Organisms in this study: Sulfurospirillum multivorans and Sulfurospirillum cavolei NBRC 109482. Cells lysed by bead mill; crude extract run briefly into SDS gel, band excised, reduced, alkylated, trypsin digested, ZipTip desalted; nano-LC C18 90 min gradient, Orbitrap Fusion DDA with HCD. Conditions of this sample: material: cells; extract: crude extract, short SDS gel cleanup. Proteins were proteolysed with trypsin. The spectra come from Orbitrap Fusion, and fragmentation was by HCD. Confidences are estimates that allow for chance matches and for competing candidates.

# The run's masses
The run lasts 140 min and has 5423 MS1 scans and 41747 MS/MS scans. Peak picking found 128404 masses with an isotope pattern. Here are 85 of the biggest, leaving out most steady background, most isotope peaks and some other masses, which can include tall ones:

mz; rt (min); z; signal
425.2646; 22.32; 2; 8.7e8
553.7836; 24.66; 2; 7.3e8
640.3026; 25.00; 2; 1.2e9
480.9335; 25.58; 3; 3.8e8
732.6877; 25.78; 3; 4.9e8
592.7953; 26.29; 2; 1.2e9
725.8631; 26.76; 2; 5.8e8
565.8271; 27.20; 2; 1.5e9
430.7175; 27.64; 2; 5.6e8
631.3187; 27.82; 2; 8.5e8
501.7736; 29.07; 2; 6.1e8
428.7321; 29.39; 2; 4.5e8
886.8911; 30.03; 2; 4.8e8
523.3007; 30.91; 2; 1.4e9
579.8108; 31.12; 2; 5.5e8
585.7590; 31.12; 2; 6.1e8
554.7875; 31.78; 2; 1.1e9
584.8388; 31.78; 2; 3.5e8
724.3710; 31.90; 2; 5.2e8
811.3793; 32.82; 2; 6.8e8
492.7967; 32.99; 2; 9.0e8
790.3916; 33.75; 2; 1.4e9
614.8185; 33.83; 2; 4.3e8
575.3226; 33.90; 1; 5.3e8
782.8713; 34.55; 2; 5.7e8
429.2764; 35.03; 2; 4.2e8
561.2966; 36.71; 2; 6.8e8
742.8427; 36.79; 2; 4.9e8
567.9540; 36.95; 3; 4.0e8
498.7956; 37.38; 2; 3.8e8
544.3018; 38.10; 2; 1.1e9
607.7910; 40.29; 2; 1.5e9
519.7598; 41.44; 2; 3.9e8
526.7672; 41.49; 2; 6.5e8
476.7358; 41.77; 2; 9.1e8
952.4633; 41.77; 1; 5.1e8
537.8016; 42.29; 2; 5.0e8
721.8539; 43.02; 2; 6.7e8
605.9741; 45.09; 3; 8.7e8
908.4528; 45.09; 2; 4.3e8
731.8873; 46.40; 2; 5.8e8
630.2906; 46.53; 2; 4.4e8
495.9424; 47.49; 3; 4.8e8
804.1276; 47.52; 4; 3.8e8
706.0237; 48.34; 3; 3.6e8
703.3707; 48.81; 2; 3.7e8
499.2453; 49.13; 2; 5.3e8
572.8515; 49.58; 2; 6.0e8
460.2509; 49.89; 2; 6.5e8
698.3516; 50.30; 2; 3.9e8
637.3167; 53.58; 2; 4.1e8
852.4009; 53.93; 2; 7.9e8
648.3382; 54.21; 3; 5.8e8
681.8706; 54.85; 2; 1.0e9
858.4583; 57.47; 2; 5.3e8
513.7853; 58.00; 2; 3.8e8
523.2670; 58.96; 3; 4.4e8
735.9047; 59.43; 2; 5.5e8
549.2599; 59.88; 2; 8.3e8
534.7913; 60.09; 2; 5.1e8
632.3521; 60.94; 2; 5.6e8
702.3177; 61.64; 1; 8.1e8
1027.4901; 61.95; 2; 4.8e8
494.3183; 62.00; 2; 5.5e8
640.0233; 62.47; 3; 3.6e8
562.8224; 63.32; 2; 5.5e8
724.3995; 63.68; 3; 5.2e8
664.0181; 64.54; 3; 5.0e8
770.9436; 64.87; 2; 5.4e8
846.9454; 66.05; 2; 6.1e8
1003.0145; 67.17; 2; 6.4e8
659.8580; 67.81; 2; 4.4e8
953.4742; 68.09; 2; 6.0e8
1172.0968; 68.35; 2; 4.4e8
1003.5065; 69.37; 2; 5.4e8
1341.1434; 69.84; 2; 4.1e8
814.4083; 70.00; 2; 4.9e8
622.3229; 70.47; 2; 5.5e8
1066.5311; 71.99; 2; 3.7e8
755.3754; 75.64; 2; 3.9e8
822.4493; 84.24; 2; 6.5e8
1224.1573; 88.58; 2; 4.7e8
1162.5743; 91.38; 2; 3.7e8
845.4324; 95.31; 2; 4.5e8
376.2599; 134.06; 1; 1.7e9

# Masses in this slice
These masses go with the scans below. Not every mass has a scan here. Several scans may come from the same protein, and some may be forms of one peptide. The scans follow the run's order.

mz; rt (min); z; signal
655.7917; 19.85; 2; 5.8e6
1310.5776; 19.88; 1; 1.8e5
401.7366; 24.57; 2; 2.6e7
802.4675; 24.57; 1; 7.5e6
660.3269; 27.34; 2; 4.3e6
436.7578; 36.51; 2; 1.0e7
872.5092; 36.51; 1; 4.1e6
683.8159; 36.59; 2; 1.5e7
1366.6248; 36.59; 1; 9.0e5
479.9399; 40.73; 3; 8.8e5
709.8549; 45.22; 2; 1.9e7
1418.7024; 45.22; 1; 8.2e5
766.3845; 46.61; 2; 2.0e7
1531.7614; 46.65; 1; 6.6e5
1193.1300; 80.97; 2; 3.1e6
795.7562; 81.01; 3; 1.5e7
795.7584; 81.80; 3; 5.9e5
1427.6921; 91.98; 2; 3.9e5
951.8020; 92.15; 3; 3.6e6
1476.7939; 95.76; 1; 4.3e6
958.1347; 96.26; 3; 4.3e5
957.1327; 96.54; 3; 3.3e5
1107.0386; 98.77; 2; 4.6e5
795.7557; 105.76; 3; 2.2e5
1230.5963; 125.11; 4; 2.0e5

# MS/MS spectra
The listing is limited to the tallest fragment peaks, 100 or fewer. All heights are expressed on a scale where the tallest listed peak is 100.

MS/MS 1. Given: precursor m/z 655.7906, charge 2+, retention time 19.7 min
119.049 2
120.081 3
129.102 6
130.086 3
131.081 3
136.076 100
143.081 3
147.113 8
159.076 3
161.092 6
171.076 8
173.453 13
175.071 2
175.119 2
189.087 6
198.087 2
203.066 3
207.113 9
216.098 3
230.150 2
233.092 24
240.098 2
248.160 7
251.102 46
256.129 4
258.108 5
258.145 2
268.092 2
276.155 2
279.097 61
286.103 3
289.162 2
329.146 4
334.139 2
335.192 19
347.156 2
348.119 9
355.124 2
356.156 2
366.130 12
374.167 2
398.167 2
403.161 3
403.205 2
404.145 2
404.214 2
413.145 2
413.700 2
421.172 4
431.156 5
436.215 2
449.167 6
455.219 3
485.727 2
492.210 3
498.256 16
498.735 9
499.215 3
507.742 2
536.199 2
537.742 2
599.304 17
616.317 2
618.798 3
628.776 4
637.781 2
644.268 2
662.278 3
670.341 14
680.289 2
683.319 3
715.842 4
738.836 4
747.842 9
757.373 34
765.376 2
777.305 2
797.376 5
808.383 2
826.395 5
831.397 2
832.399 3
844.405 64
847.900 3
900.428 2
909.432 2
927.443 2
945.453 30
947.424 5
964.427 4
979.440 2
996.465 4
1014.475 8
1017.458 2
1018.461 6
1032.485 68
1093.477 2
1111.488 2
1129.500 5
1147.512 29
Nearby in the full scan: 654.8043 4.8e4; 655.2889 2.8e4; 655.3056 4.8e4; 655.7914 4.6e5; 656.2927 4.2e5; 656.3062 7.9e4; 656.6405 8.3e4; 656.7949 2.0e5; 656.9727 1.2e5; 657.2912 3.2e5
What it could be:
1. YDSTSSATYSTK, probability 99%
Annotated peaks: {"129.102": "y1-H2O", "130.086": "y1-NH3", "131.081": "int. SA-CO", "136.076": "imm(Y)", "147.113": "y1", "159.076": "int. SA", "161.092": "int. ST-CO", "171.076": "int. ST-H2O", "175.071": "int. SS", "189.087": "int. ST", "203.066": "int. DS", "230.150": "y2-H2O", "248.160": "y2", "251.102": "a2", "279.097": "b2", "335.192": "y3", "347.156": "int. TSSA", "348.119": "b3-H2O", "366.130": "b3", "413.700": "y8-H2O^2", "449.167": "b4-H2O", "498.256": "y4", "507.742": "y10-H2O^2", "536.199": "b5-H2O", "599.304": "y5", "670.341": "y6", "757.373": "y7", "826.395": "y8-H2O", "844.405": "y8", "927.443": "y9-H2O", "945.453": "y9", "1014.475": "y10-H2O", "1032.485": "y10", "1129.500": "y11-H2O", "1147.512": "y11"}

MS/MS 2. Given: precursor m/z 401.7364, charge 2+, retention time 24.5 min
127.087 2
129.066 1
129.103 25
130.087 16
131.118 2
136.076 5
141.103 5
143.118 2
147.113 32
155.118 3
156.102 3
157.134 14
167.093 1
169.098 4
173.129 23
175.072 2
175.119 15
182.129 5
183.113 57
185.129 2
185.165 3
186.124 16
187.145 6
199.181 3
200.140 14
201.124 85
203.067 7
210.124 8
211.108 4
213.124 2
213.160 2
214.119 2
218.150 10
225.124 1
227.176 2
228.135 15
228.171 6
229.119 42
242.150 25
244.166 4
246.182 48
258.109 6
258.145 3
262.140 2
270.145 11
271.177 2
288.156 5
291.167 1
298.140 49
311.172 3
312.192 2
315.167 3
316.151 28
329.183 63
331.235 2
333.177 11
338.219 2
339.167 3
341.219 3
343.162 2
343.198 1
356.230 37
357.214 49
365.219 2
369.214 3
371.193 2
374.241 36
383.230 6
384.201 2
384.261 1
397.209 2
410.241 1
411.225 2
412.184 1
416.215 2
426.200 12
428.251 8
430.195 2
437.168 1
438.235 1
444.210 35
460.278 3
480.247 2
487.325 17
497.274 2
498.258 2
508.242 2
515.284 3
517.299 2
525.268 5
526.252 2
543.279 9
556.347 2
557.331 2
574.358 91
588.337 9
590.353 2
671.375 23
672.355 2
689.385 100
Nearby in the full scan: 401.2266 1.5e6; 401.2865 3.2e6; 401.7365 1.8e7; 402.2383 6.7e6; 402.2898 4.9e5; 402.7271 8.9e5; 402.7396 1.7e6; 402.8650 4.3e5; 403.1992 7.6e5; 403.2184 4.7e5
What it could be:
1. LDSIQVK, probability 98%
Annotated peaks: {"129.103": "y1-H2O", "130.087": "y1-NH3", "147.113": "y1", "175.072": "int. DS-CO", "200.140": "int. QV-CO", "201.124": "a2", "203.067": "int. DS", "211.108": "b2-H2O", "228.135": "int. QV", "228.171": "y2-H2O", "229.119": "b2", "242.150": "int. IQ", "244.166": "y4^2", "246.182": "y2", "288.156": "a3", "298.140": "b3-H2O", "311.172": "int. SIQ-H2O", "316.151": "b3", "329.183": "int. SIQ", "341.219": "int. IQV", "356.230": "y3-H2O", "357.214": "y3-NH3", "374.241": "y3", "411.225": "b4-H2O", "428.251": "int. SIQV", "444.210": "int. DSIQ", "487.325": "y4", "556.347": "y5-H2O", "557.331": "y5-NH3", "574.358": "y5", "671.375": "y6-H2O", "672.355": "y6-NH3", "689.385": "y6"}

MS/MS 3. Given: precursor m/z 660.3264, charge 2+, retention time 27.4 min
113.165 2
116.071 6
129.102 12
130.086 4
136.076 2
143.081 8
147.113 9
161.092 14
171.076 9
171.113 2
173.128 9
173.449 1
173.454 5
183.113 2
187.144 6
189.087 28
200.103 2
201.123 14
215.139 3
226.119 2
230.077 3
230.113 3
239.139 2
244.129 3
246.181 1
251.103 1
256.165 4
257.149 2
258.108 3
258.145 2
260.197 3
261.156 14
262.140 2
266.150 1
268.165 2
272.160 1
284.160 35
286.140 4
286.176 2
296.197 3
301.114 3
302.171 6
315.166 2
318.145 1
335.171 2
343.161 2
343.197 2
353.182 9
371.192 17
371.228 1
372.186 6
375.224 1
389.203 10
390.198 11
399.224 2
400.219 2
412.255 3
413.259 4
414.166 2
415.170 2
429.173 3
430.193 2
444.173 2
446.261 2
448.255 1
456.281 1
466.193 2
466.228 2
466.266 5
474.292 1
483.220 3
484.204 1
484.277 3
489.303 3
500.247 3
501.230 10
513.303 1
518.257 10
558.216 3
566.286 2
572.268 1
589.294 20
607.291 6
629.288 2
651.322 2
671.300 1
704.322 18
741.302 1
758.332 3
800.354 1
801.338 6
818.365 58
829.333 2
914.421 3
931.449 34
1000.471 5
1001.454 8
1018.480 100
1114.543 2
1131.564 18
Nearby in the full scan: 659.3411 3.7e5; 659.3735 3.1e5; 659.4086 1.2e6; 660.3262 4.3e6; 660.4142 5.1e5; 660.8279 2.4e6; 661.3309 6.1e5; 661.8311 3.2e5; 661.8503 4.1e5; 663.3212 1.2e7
What it could be:
1. STISLNDAQENK, probability 99%
Annotated peaks: {"129.102": "y1-H2O", "130.086": "y1-NH3", "147.113": "y1", "161.092": "a2", "171.076": "b2-H2O", "173.128": "int. IS-CO", "183.113": "int. IS-H2O", "187.144": "int. TI-CO", "189.087": "b2", "200.103": "int. AQ", "201.123": "int. IS", "215.139": "int. TI", "230.077": "int. ND", "230.113": "int. QE-CO", "244.129": "y2-NH3", "258.108": "int. QE", "261.156": "y2", "284.160": "b3-H2O", "301.114": "int. NDA", "302.171": "b3", "315.166": "int. SLN", "343.161": "int. LND", "371.192": "b4-H2O", "372.186": "y3-H2O", "389.203": "b4", "390.198": "y3", "429.173": "int. NDAQ", "430.193": "int. SLND", "444.173": "int. DAQE", "466.228": "y8^2", "484.277": "b5-H2O", "500.247": "y4-H2O", "501.230": "y4-NH3", "518.257": "y4", "566.286": "y10^2", "572.268": "y5-NH3", "589.294": "y5", "651.322": "precursor-H2O^2", "704.322": "y6", "800.354": "y7-H2O", "801.338": "y7-NH3", "818.365": "y7", "914.421": "y8-NH3", "931.449": "y8", "1000.471": "y9-H2O", "1001.454": "y9-NH3", "1018.480": "y9", "1114.543": "y10-NH3", "1131.564": "y10"}

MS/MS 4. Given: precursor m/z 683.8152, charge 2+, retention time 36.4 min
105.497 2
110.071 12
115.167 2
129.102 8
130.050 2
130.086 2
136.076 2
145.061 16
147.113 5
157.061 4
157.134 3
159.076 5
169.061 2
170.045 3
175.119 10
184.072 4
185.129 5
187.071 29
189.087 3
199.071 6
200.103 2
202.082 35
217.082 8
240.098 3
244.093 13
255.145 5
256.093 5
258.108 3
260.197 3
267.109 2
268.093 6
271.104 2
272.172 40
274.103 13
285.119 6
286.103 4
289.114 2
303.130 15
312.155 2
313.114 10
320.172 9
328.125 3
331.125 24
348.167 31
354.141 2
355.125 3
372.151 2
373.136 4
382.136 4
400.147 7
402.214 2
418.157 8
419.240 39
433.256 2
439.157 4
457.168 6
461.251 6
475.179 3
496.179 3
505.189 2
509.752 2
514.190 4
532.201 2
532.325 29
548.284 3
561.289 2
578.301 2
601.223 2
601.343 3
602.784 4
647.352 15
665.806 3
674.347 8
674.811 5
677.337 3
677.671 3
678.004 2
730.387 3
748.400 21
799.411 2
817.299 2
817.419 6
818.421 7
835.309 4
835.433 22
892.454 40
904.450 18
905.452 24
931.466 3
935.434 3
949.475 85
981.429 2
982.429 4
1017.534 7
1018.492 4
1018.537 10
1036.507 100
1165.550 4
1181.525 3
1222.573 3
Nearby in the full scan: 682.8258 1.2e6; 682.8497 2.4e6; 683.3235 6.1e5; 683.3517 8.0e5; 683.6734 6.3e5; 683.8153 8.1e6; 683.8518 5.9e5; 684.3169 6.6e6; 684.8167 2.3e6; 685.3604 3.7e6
What it could be:
1. SGGESGGSTDIFPR, probability 99%
Annotated peaks: {"145.061": "b2", "159.076": "int. GE-CO", "169.061": "int. GE-H2O", "175.119": "y1", "184.072": "b3-H2O", "187.071": "int. GE", "189.087": "int. ST", "199.071": "int. ES-H2O", "202.082": "b3", "217.082": "int. ES", "244.093": "int. GGE", "255.145": "y2-NH3", "256.093": "int. GES-H2O", "272.172": "y2", "274.103": "int. GES", "289.114": "int. SGGS", "303.130": "a4", "313.114": "b4-H2O", "331.125": "b4", "400.147": "b5-H2O", "402.214": "y3-NH3", "418.157": "b5", "419.240": "y3", "457.168": "b6-H2O", "475.179": "b6", "509.752": "y10-H2O^2", "514.190": "b7-H2O", "532.201": "b7", "532.325": "y4", "601.223": "b8-H2O", "602.784": "y12-H2O^2", "647.352": "y5", "674.811": "precursor-H2O^2", "730.387": "y6-H2O", "748.400": "y6", "817.299": "b10-H2O", "817.419": "y7-H2O", "835.309": "b10", "835.433": "y7", "892.454": "y8", "931.466": "y9-H2O", "949.475": "y9", "1018.492": "y10-H2O", "1036.507": "y10", "1165.550": "y11", "1222.573": "y12"}

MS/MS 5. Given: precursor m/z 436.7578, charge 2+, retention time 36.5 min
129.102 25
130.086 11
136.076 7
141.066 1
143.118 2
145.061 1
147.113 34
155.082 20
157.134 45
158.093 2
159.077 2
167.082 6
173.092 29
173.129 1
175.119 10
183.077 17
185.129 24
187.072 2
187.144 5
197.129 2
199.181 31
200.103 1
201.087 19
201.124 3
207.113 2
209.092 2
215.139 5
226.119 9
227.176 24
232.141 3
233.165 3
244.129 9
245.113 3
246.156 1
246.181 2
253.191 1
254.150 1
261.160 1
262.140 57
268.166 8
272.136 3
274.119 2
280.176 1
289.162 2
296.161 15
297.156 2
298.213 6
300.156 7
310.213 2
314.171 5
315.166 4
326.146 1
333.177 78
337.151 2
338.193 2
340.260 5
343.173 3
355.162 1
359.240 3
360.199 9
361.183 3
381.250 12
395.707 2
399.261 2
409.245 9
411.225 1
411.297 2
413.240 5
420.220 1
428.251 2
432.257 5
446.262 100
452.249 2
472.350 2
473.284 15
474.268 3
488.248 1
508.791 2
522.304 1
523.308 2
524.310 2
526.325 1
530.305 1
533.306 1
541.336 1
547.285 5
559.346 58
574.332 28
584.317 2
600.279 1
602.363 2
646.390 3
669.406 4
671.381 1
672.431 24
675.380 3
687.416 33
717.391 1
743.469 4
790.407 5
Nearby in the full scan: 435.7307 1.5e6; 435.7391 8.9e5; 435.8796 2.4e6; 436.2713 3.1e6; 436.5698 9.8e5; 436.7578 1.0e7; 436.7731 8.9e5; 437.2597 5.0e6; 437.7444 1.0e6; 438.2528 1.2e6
What it could be:
1. EALLLADK, probability 99%
Annotated peaks: {"129.102": "y1-H2O", "130.086": "y1-NH3", "147.113": "y1", "159.077": "int. AD-CO", "173.092": "a2", "183.077": "b2-H2O", "187.072": "int. AD", "199.181": "int. LL-CO", "201.087": "b2", "227.176": "int. LL", "244.129": "y2-H2O", "245.113": "y2-NH3", "262.140": "y2", "280.176": "y5^2", "296.161": "b3-H2O", "300.156": "int. LAD", "314.171": "b3", "315.166": "y3-H2O", "333.177": "y3", "340.260": "int. LLL", "409.245": "b4-H2O", "411.297": "int. ALLL", "413.240": "int. LLAD", "428.251": "y4-H2O", "446.262": "y4", "541.336": "y5-H2O", "559.346": "y5", "672.431": "y6", "743.469": "y7"}
Likely interfering peptide: AILTLANR [z=2] - y1 175.119, b2 185.129, y2 289.162, b3 298.213, y3 360.199, b4 399.261, y4 473.284, y5 574.332, y6 687.416

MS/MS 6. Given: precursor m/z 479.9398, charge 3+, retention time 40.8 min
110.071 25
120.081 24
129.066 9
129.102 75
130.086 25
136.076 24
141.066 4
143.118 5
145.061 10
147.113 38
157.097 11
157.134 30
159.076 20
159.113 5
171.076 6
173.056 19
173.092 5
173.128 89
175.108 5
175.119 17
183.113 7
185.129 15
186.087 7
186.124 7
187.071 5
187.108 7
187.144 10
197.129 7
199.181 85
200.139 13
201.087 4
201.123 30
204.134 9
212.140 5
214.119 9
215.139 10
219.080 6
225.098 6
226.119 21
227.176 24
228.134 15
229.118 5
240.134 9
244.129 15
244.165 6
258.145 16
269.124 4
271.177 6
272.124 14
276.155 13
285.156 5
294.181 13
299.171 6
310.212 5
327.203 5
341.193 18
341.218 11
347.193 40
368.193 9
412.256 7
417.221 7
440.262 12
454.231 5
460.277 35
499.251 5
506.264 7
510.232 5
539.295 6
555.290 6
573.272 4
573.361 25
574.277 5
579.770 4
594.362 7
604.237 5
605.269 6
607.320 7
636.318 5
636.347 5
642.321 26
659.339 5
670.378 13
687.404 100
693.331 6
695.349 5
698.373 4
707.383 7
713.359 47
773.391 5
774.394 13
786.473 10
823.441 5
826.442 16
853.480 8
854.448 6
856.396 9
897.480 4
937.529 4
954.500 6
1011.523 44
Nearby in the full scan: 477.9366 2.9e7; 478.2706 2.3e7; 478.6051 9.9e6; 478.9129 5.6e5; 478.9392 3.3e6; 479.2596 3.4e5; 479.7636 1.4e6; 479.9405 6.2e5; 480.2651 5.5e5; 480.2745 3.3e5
What it could be:
1. LITVGGAIASDVHGK, probability 99%
Annotated peaks: {"110.071": "imm(H)", "129.102": "y1-H2O", "130.086": "y1-NH3", "147.113": "y1", "186.087": "int. GGA", "186.124": "y2-H2O", "187.108": "y2-NH3", "199.181": "a2", "204.134": "y2", "214.119": "int. VGG", "227.176": "b2", "240.134": "int. TVG-H2O", "258.145": "int. TVG", "285.156": "int. VGGA", "299.171": "int. GGAI", "310.212": "b3-H2O", "341.193": "y3", "440.262": "y4", "506.264": "y11^2", "555.290": "y5", "594.362": "b7-H2O", "642.321": "y6", "695.349": "y7-H2O", "713.359": "y7", "826.442": "y8", "897.480": "y9", "954.500": "y10", "1011.523": "y11"}

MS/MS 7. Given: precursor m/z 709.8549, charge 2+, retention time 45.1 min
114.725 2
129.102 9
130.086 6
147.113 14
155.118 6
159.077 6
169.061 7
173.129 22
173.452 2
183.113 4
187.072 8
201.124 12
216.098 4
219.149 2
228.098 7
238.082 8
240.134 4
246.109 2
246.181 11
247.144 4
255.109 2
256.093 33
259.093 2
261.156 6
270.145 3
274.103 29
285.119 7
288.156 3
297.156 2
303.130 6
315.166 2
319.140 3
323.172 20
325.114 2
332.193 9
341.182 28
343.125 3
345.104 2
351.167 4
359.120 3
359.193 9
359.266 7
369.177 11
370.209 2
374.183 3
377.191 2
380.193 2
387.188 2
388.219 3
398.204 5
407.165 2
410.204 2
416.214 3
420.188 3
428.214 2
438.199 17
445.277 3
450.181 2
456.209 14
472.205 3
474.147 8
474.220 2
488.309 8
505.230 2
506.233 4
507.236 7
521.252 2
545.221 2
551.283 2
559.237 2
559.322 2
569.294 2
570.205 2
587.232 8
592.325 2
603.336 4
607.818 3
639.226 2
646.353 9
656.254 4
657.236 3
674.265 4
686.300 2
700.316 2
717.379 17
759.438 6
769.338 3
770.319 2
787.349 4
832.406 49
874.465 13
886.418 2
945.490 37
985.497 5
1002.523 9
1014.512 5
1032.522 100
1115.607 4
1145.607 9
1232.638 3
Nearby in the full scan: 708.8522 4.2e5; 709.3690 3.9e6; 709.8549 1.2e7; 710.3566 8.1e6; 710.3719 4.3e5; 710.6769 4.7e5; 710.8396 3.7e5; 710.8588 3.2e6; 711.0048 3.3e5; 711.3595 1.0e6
What it could be:
1. EGSISLDNDEIVK, probability 99%
Annotated peaks: {"129.102": "y1-H2O", "130.086": "y1-NH3", "147.113": "y1", "159.077": "a2", "169.061": "b2-H2O", "173.129": "int. SI-CO", "183.113": "int. SI-H2O", "187.072": "b2", "201.124": "int. SI", "246.109": "a3", "246.181": "y2", "256.093": "b3-H2O", "270.145": "int. SIS-H2O", "274.103": "b3", "288.156": "int. SIS", "345.104": "int. DND", "359.120": "int. NDE", "359.193": "y6^2", "359.266": "y3", "369.177": "b4-H2O", "387.188": "b4", "456.209": "b5-H2O", "472.205": "int. NDEI", "474.147": "int. DNDE", "474.220": "b5", "488.309": "y4", "569.294": "b6-H2O", "603.336": "y5", "607.818": "y11-H2O^2", "717.379": "y6", "832.406": "y7", "945.490": "y8", "1014.512": "y9-H2O", "1032.522": "y9", "1145.607": "y10", "1232.638": "y11"}

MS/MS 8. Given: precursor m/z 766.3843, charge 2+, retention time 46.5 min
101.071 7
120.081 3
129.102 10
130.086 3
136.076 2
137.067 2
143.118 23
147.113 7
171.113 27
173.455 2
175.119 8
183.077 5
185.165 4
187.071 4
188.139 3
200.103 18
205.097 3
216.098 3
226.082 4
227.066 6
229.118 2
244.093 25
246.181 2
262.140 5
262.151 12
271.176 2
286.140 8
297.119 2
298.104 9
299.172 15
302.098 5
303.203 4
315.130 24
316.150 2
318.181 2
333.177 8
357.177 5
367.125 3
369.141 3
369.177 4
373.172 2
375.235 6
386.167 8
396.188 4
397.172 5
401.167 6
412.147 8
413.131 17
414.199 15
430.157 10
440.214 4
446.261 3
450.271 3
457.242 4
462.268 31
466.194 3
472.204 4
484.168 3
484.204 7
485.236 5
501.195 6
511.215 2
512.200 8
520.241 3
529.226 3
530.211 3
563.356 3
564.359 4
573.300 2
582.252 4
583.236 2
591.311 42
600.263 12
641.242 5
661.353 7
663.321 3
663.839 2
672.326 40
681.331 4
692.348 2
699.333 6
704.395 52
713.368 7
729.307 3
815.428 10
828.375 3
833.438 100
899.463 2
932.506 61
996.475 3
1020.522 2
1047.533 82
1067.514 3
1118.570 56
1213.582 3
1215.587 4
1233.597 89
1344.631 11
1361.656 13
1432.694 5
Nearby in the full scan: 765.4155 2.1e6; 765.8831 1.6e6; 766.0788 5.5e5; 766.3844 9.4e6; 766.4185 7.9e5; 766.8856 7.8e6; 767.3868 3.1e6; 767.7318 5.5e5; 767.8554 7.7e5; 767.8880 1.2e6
What it could be:
1. VAQDADVEIESLSR, probability 99%
Annotated peaks: {"101.071": "imm(Q)", "143.118": "a2", "171.113": "b2", "175.119": "y1", "187.071": "int. DA", "200.103": "int. AQ", "216.098": "int. QD-CO", "229.118": "int. VE", "244.093": "int. QD", "262.151": "y2", "271.176": "a3", "286.140": "int. ADV", "299.172": "b3", "302.098": "int. DAD", "315.130": "int. AQD", "375.235": "y3", "386.167": "int. AQDA", "396.188": "b4-H2O", "397.172": "b4-NH3", "401.167": "int. DADV", "414.199": "b4", "430.157": "int. QDAD", "457.242": "a5", "462.268": "y4", "485.236": "b5", "573.300": "y5-H2O", "582.252": "b6-H2O", "583.236": "b6-NH3", "591.311": "y5", "600.263": "b6", "672.326": "y12-H2O^2", "681.331": "y12^2", "699.333": "b7", "704.395": "y6", "815.428": "y7-H2O", "828.375": "b8", "833.438": "y7", "932.506": "y8", "1047.533": "y9", "1118.570": "y10", "1215.587": "y11-H2O", "1233.597": "y11", "1344.631": "y12-NH3", "1361.656": "y12", "1432.694": "y13"}

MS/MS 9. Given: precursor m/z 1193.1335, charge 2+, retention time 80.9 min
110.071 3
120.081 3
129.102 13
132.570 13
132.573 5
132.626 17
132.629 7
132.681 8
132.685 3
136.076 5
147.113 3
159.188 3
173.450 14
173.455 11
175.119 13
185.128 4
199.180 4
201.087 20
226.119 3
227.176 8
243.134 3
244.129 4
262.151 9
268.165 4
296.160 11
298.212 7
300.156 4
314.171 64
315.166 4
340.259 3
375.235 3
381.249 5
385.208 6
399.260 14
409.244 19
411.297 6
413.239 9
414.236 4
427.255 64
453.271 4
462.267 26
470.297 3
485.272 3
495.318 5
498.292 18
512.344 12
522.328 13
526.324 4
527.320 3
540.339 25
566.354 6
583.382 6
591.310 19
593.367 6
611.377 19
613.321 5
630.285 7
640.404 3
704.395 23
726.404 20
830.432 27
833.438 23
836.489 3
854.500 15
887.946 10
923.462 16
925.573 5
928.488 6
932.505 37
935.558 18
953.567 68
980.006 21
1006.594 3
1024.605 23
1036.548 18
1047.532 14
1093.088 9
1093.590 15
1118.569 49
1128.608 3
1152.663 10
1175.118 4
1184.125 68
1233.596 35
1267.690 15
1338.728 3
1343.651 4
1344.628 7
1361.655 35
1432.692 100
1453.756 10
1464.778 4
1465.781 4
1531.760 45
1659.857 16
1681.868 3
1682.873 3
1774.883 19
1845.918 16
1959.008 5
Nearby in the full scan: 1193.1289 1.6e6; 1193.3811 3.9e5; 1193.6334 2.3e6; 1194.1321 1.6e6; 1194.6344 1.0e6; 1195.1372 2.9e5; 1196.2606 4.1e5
Compared with scan 8, the neutral mass is about 853.50 Da heavier. Shared peaks include scan 8's y6, y7, y8, y9, y10, y11, y12 and y13. Moved by the same mass: scan 8's b2 to 1024.605 (b10 here), b3 to 1152.663 (b11 here), b4 to 1267.690 (b12 here), b5 to 1338.728 (b13 here), b6 to 1453.756 (b14 here).
What it could be:
1. EALLLADKVAQDADVEIESLSR, probability 99%
Annotated peaks: {"175.119": "y1", "185.128": "int. AL", "199.180": "int. LL-CO", "201.087": "b2", "227.176": "int. LL", "243.134": "int. EI", "244.129": "int. DK", "262.151": "y2", "296.160": "b3-H2O", "298.212": "int. ALL", "300.156": "int. LAD", "314.171": "b3", "315.166": "int. ADK", "340.259": "int. LLL", "375.235": "y3", "399.260": "a4", "409.244": "b4-H2O", "411.297": "int. ALLL", "413.239": "int. LLAD", "414.236": "int. ADKV", "427.255": "b4", "462.267": "y4", "512.344": "a5", "522.328": "b5-H2O", "540.339": "b5", "583.382": "a6", "591.310": "y5", "593.367": "b6-H2O", "611.377": "b6", "704.395": "y6", "726.404": "b7", "830.432": "y15^2", "833.438": "y7", "836.489": "b8-H2O", "854.500": "b8", "887.946": "y16^2", "923.462": "y17^2", "925.573": "a9", "932.505": "y8", "935.558": "b9-H2O", "953.567": "b9", "980.006": "y18^2", "1006.594": "b10-H2O", "1024.605": "b10", "1036.548": "y19^2", "1047.532": "y9", "1093.088": "y20^2", "1093.590": "y20^2 M+1", "1118.569": "y10", "1128.608": "y21^2", "1152.663": "b11", "1184.125": "precursor-H2O^2", "1233.596": "y11", "1267.690": "b12", "1338.728": "b13", "1343.651": "y12-H2O", "1344.628": "y12-NH3", "1361.655": "y12", "1432.692": "y13", "1453.756": "b14", "1531.760": "y14", "1659.857": "y15", "1681.868": "b16", "1682.873": "b16 M+1", "1774.883": "y16", "1845.918": "y17", "1959.008": "y18"}

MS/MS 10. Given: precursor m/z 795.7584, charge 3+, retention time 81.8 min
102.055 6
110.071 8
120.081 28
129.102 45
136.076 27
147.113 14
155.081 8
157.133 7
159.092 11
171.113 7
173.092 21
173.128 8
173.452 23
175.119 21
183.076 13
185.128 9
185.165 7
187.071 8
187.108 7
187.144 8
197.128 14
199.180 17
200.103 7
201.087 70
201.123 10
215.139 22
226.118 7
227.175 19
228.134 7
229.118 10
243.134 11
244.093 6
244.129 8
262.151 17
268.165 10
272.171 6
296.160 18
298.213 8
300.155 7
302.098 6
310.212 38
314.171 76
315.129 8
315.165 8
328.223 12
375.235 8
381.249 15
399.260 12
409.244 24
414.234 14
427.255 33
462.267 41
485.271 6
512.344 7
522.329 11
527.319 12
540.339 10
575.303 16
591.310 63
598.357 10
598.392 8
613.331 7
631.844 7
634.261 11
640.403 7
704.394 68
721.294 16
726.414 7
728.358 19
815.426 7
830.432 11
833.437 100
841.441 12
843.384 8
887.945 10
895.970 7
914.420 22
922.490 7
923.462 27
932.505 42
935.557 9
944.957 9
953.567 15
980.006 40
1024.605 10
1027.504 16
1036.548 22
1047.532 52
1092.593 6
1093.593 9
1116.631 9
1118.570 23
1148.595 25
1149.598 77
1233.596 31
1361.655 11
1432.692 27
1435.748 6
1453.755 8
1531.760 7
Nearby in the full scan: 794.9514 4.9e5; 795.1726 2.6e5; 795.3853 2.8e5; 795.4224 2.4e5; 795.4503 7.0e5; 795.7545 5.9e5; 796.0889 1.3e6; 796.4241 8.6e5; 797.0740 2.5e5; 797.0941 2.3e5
The same neutral mass as scan 9, in a different charge state. Recurring here: that scan's y12, y13, y14, y15^2, y16^2, y17^2, y18^2 and y19^2.
What it could be:
1. EALLLADKVAQDADVEIESLSR, probability 99%
Annotated peaks: {"102.055": "a1", "157.133": "int. AL-CO", "171.113": "int. VA", "173.092": "a2", "173.128": "int. SL-CO", "175.119": "y1", "183.076": "b2-H2O", "185.128": "int. AL", "187.071": "int. AD", "199.180": "int. LL-CO", "200.103": "int. AQ", "201.087": "b2", "201.123": "int. SL", "215.139": "int. EI-CO", "227.175": "int. LL", "229.118": "int. VE", "243.134": "int. EI", "244.093": "int. QD", "244.129": "int. DK", "262.151": "y2", "296.160": "y5^2", "298.213": "int. ALL", "300.155": "int. LAD", "302.098": "int. DAD", "314.171": "b3", "315.129": "int. AQD", "315.165": "int. ADK", "375.235": "y3", "399.260": "a4", "409.244": "b4-H2O", "414.234": "int. ADKV", "427.255": "b4", "462.267": "y4", "512.344": "a5", "522.329": "b5-H2O", "540.339": "b5", "591.310": "y5", "704.394": "y6", "815.426": "y7-H2O", "830.432": "y15^2", "833.437": "y7", "841.441": "b16^2", "887.945": "y16^2", "923.462": "y17^2", "932.505": "y8", "935.557": "b9-H2O", "953.567": "b9", "980.006": "y18^2", "1024.605": "b10", "1036.548": "y19^2", "1047.532": "y9", "1118.570": "y10", "1233.596": "y11", "1361.655": "y12", "1432.692": "y13", "1435.748": "b14-H2O", "1453.755": "b14", "1531.760": "y14"}

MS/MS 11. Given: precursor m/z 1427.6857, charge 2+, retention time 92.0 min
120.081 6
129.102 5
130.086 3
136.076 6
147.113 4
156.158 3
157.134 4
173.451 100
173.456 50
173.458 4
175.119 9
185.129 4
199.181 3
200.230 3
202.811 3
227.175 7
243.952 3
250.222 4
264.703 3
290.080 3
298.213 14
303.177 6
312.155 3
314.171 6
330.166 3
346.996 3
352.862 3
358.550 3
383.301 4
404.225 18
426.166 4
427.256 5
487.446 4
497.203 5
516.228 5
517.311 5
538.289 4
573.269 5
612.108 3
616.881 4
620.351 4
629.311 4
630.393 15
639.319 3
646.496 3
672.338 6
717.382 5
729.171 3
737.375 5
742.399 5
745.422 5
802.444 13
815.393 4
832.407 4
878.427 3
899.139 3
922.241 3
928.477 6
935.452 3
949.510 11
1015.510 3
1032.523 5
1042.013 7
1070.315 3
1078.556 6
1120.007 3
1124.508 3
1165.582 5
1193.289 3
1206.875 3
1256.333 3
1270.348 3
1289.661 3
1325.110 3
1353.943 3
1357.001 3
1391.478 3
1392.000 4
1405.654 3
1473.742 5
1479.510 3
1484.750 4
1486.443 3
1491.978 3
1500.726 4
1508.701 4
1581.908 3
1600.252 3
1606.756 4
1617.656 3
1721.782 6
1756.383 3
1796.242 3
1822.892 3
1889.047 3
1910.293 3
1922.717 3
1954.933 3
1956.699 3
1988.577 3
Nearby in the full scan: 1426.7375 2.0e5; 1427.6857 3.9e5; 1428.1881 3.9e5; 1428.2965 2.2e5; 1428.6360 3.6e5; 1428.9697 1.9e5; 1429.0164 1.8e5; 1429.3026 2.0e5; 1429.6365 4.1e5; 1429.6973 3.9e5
What it could be:
1. AIVC(+57.02)EVLDEMFKEGSISLDNDEIVK at M+1, probability 75%
Annotated peaks: {"120.081": "imm(F)", "129.102": "y1-H2O", "130.086": "y1-NH3", "147.113": "y1", "157.134": "a2", "185.129": "b2", "573.269": "b5", "672.338": "b6", "717.382": "y6", "832.407": "y7", "1032.523": "y9", "1289.661": "y12"}

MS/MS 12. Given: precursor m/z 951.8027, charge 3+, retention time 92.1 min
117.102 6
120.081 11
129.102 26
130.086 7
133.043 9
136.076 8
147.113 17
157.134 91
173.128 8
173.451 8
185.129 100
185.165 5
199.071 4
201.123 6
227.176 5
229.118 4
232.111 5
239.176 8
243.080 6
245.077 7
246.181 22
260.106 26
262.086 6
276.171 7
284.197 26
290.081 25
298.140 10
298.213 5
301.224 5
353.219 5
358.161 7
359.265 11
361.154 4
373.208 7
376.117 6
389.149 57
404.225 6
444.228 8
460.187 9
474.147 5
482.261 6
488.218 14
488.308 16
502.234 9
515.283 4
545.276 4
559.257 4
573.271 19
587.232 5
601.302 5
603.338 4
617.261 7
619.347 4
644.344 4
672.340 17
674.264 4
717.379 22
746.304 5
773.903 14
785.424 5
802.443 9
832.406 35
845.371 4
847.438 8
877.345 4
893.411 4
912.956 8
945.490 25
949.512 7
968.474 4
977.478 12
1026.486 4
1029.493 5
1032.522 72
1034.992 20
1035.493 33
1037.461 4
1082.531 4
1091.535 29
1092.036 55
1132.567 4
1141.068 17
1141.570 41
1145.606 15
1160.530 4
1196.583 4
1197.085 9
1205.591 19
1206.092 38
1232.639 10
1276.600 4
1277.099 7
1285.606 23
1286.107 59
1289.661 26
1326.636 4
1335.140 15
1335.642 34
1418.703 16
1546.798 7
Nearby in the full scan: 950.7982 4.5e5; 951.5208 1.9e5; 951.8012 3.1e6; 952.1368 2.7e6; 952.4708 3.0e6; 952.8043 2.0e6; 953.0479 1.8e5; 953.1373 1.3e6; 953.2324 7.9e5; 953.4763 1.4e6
Against scan 7, this peptide measures about 1434.69 Da heavier. The peaks in common include that scan's y4, y5, y6, y7, y8, y9, y10 and y11.
What it could be:
1. AIVC(+57.02)EVLDEMFKEGSISLDNDEIVK, probability 99%
Annotated peaks: {"120.081": "imm(F)", "129.102": "y1-H2O", "130.086": "y1-NH3", "133.043": "imm(C(cam))", "147.113": "y1", "157.134": "a2", "173.128": "int. SI-CO", "185.129": "b2", "201.123": "int. SI", "229.118": "int. EV", "232.111": "int. VC(+57.02)-CO", "245.077": "int. DE", "246.181": "y2", "260.106": "int. VC(+57.02)", "262.086": "int. C(+57.02)E-CO", "276.171": "int. FK", "284.197": "b3", "290.081": "int. C(+57.02)E", "358.161": "int. LDE", "359.265": "y3", "376.117": "int. DEM", "389.149": "int. VC(+57.02)E", "444.228": "b4", "474.147": "int. DNDE", "488.218": "int. VC(+57.02)EV", "488.308": "y4", "502.234": "int. IVC(+57.02)E", "545.276": "a5", "573.271": "b5", "603.338": "y5", "644.344": "a6", "672.340": "b6", "717.379": "y6", "773.903": "y14^2", "785.424": "b7", "832.406": "y7", "847.438": "y15^2", "912.956": "y16^2", "945.490": "y8", "968.474": "y17-H2O^2", "977.478": "y17^2", "1026.486": "y18-NH3^2", "1029.493": "b9", "1032.522": "y9", "1034.992": "y18^2", "1035.493": "y18^2 M+1", "1082.531": "y19-H2O^2", "1091.535": "y19^2", "1092.036": "y19^2 M+1", "1141.068": "y20^2", "1141.570": "y20^2 M+1", "1145.606": "y10", "1160.530": "b10", "1196.583": "y21-H2O^2", "1197.085": "y21-NH3^2", "1205.591": "y21^2", "1206.092": "y21^2 M+1", "1232.639": "y11", "1276.600": "y22-H2O^2", "1277.099": "y22-NH3^2", "1285.606": "y22^2", "1286.107": "y22^2 M+1", "1289.661": "y12", "1326.636": "y23-NH3^2", "1335.140": "y23^2", "1335.642": "y23^2 M+1", "1418.703": "y13", "1546.798": "y14"}

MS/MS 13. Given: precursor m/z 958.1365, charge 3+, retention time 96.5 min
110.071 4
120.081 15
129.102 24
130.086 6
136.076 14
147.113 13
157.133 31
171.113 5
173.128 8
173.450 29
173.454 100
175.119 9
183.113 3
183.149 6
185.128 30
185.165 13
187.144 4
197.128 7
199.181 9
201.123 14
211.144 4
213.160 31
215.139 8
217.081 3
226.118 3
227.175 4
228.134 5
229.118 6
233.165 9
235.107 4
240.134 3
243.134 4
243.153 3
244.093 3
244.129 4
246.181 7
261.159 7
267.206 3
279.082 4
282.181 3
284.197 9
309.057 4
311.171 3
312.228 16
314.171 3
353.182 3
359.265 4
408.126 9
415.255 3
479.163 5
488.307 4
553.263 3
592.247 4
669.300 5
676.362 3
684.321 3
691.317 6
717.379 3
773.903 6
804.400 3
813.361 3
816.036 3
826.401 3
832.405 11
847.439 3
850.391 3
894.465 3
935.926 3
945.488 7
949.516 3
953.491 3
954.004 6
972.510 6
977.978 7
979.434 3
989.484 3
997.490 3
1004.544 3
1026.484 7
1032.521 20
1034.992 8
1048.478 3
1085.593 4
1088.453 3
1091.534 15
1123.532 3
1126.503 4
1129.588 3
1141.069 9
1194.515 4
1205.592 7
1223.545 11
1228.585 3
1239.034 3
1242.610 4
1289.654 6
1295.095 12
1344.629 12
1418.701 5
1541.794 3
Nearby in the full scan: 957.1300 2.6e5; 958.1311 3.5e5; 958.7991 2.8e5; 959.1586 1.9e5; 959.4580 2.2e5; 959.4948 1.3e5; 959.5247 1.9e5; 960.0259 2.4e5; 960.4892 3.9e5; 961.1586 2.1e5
What it could be:
1. AIVC(+57.02)EVLDEM(+15.99)FKEGSISLDNDEIVK at M+3, probability 99%
Annotated peaks: {"120.081": "imm(F)", "129.102": "y1-H2O", "130.086": "y1-NH3", "147.113": "y1", "157.133": "a2", "185.128": "b2", "246.181": "y2", "284.197": "b3", "359.265": "y3", "488.307": "y4", "717.379": "y6", "773.903": "y14^2", "832.405": "y7", "847.439": "y15^2", "945.488": "y8", "1032.521": "y9", "1289.654": "y12", "1418.701": "y13"}

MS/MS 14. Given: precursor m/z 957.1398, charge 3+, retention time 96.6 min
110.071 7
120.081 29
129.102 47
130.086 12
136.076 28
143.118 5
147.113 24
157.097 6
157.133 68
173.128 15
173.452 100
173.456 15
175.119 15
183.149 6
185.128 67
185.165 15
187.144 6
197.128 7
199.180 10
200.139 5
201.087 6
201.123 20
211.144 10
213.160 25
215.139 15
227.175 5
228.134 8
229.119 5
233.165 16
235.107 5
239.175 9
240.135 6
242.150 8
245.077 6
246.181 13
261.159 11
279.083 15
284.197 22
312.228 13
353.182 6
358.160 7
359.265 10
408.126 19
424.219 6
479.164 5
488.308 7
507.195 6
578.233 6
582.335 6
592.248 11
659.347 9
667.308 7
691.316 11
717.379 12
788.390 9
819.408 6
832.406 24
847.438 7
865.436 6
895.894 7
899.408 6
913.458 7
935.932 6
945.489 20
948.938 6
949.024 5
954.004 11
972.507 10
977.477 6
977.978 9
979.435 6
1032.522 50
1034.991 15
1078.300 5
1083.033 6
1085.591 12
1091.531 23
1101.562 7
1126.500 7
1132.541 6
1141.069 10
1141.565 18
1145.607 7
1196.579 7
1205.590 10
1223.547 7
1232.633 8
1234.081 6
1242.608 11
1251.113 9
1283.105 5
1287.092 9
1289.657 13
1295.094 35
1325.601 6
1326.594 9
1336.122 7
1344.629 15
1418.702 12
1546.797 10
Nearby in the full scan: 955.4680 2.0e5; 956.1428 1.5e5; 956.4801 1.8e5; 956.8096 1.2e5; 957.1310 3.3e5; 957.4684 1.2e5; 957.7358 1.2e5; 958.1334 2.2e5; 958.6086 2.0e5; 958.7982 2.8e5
Relative to scan 12, the neutral mass is about 16.01 Da heavier. Shared peaks include scan 12's y8, y9, y10, y11, y12, y13, y14 and y15^2.
What it could be:
1. AIVC(+57.02)EVLDEM(+15.99)FKEGSISLDNDEIVK, probability 90%
Annotated peaks: {"120.081": "imm(F)", "129.102": "y1-H2O", "130.086": "y1-NH3", "147.113": "y1", "157.133": "a2", "185.128": "b2", "246.181": "y2", "284.197": "b3", "358.160": "int. LDE", "359.265": "y3", "488.308": "y4", "717.379": "y6", "832.406": "y7", "847.438": "y15^2", "945.489": "y8", "1032.522": "y9", "1145.607": "y10", "1232.633": "y11", "1289.657": "y12", "1418.702": "y13", "1546.797": "y14"}

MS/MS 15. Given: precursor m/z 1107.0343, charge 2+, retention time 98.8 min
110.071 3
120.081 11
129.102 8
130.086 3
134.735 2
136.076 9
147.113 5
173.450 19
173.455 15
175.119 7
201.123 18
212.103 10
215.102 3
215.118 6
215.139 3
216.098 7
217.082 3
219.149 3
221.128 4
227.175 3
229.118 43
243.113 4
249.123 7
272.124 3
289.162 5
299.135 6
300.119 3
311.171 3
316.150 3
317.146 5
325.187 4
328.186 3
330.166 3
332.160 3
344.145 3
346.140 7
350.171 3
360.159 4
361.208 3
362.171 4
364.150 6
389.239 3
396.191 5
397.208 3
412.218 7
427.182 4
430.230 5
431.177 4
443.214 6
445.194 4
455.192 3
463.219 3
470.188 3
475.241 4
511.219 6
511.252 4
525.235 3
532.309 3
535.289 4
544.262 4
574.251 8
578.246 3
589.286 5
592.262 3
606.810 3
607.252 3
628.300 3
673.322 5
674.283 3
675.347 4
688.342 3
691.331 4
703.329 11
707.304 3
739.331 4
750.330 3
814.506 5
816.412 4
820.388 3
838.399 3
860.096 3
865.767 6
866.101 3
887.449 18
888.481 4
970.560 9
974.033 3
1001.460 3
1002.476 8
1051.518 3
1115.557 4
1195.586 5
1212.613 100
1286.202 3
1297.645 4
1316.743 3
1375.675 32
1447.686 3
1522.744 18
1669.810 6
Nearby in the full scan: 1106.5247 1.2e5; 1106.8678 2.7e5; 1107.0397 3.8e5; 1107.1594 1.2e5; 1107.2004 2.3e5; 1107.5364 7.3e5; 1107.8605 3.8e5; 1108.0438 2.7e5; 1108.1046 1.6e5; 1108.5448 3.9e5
What it could be:
1. VDIDTFFYPLDAINNWNR, probability 99%
Annotated peaks: {"120.081": "imm(F)", "136.076": "imm(Y)", "175.119": "y1", "201.123": "int. DI-CO", "215.102": "b2", "217.082": "int. DT", "221.128": "int. TF-CO", "229.118": "int. DI", "249.123": "int. TF", "289.162": "y2", "328.186": "b3", "330.166": "int. IDT", "344.145": "int. DID", "346.140": "int. DTF-H2O", "364.150": "int. DTF", "396.191": "int. TFF", "397.208": "int. PLDA", "443.214": "b4", "445.194": "int. DIDT", "475.241": "y3", "511.219": "int. DTFF", "544.262": "b5", "589.286": "y4", "606.810": "y10^2", "673.322": "b6-H2O", "688.342": "y11^2", "691.331": "b6", "703.329": "y5", "816.412": "y6", "820.388": "b7-H2O", "838.399": "b7", "887.449": "y7", "1001.460": "b8", "1002.476": "y8", "1115.557": "y9", "1195.586": "y10-NH3", "1212.613": "y10", "1375.675": "y11", "1522.744": "y12", "1669.810": "y13"}

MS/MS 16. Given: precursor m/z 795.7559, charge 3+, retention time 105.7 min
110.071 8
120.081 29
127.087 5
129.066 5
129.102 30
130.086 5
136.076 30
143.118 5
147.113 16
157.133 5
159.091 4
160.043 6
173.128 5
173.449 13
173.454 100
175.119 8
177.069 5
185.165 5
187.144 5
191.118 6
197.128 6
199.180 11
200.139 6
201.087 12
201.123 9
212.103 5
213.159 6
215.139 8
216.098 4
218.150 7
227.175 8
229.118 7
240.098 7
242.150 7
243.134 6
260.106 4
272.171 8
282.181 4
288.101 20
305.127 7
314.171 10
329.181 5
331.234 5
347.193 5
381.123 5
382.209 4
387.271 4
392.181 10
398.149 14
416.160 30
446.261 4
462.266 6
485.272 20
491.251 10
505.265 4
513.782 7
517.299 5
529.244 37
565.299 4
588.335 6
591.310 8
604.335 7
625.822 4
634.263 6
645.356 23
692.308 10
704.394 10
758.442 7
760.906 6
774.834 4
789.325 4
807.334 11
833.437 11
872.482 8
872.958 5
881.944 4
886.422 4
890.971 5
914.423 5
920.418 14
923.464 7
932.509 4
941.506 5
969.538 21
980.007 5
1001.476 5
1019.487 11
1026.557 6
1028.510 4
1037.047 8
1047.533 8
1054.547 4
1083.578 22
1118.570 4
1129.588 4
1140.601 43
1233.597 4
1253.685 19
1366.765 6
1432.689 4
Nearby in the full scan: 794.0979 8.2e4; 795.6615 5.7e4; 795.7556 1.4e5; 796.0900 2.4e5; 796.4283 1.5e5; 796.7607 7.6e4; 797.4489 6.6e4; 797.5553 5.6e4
The same neutral mass as scan 9, in a different charge state, but 25 min later. Shared peaks include that scan's y7, y8, y9, y10, y11, y13, y17^2 and y18^2.
What it could be:
1. EALLLADKVAQDADVEIESLSR, probability 90%
Annotated peaks: {"175.119": "y1", "201.087": "b2", "314.171": "b3", "462.266": "y4", "591.310": "y5", "704.394": "y6", "833.437": "y7", "923.464": "y17^2", "932.509": "y8", "980.007": "y18^2", "1047.533": "y9", "1118.570": "y10", "1233.597": "y11", "1432.689": "y13"}

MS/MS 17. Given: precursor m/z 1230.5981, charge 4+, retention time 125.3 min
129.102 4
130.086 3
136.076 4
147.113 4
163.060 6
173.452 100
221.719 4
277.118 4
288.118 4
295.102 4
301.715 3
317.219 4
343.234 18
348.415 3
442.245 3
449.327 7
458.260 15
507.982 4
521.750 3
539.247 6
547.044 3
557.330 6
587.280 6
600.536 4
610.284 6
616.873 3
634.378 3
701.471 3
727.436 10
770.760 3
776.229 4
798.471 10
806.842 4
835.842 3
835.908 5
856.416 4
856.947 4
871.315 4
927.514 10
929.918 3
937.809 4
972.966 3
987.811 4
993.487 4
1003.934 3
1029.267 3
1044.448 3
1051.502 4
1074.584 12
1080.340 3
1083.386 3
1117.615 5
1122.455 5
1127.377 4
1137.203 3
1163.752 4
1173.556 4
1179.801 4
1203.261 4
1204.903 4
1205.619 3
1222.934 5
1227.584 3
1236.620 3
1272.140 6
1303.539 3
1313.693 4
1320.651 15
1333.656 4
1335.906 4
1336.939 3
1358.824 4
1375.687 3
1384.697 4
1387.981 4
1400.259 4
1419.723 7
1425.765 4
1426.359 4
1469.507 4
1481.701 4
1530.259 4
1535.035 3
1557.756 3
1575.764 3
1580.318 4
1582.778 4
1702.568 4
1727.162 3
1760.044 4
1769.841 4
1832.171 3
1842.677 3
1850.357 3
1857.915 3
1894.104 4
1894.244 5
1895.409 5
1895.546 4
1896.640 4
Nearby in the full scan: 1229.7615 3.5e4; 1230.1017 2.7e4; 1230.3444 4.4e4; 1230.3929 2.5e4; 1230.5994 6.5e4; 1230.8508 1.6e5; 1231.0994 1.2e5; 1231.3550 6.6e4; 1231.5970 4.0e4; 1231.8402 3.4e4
What it could be: none found

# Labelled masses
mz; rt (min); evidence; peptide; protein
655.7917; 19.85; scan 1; YDSTSSATYSTK; Hydrogenase-4 component G (A0AA86APA0)
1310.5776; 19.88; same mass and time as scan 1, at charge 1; YDSTSSATYSTK; Hydrogenase-4 component G (A0AA86APA0)
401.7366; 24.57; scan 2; LDSIQVK; atpF
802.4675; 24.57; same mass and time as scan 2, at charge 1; LDSIQVK; atpF
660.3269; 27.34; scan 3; STISLNDAQENK; Hydrogenase-4 component G (A0AA86APA0)
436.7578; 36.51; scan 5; EALLLADK; atpF
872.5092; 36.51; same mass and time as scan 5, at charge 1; EALLLADK; atpF
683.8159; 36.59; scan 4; SGGESGGSTDIFPR; atpF
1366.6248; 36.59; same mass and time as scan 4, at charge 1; SGGESGGSTDIFPR; atpF
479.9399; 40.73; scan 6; LITVGGAIASDVHGK; Oxidoreductase (A0AA86E3G1)
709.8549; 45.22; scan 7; EGSISLDNDEIVK; atpF
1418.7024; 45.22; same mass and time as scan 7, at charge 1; EGSISLDNDEIVK; atpF
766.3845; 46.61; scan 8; VAQDADVEIESLSR; atpF
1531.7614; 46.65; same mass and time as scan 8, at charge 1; VAQDADVEIESLSR; atpF
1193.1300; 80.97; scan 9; EALLLADKVAQDADVEIESLSR; atpF
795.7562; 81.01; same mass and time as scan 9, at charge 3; EALLLADKVAQDADVEIESLSR; atpF
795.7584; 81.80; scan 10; EALLLADKVAQDADVEIESLSR; atpF
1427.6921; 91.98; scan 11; AIVC(+57.02)EVLDEMFKEGSISLDNDEIVK at M+1 (uncertain); atpF, if the peptide is right
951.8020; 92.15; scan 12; AIVC(+57.02)EVLDEMFKEGSISLDNDEIVK; atpF
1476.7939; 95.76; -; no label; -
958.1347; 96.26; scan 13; AIVC(+57.02)EVLDEM(+15.99)FKEGSISLDNDEIVK at M+3; atpF
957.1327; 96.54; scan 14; AIVC(+57.02)EVLDEM(+15.99)FKEGSISLDNDEIVK; atpF
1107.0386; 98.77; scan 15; VDIDTFFYPLDAINNWNR; Oxidoreductase (A0AA86E3G1)
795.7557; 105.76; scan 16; EALLLADKVAQDADVEIESLSR; atpF
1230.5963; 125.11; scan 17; no label; -

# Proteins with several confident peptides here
- Scans 1 and 3: 2 peptides of Hydrogenase-4 component G (SMUL_2027, A0AA86APA0). These scans cover residues 7-30 of its 170 residues.
- Scans 2, 4, 5, 7, 8, 9, 10, 12, 13, 14 and 16: 7 peptides of ATP synthase subunit b (atpF, A0AA86E1P1). These scans cover residues 18-31, 65-71, 103-124 and 140-164 of its 171 residues. Scan 11 may belong here too.
- Scans 6 and 15: 2 peptides of Oxidoreductase (SMUL_2538, A0AA86E3G1). These scans cover residues 102-116 and 277-294 of its 430 residues.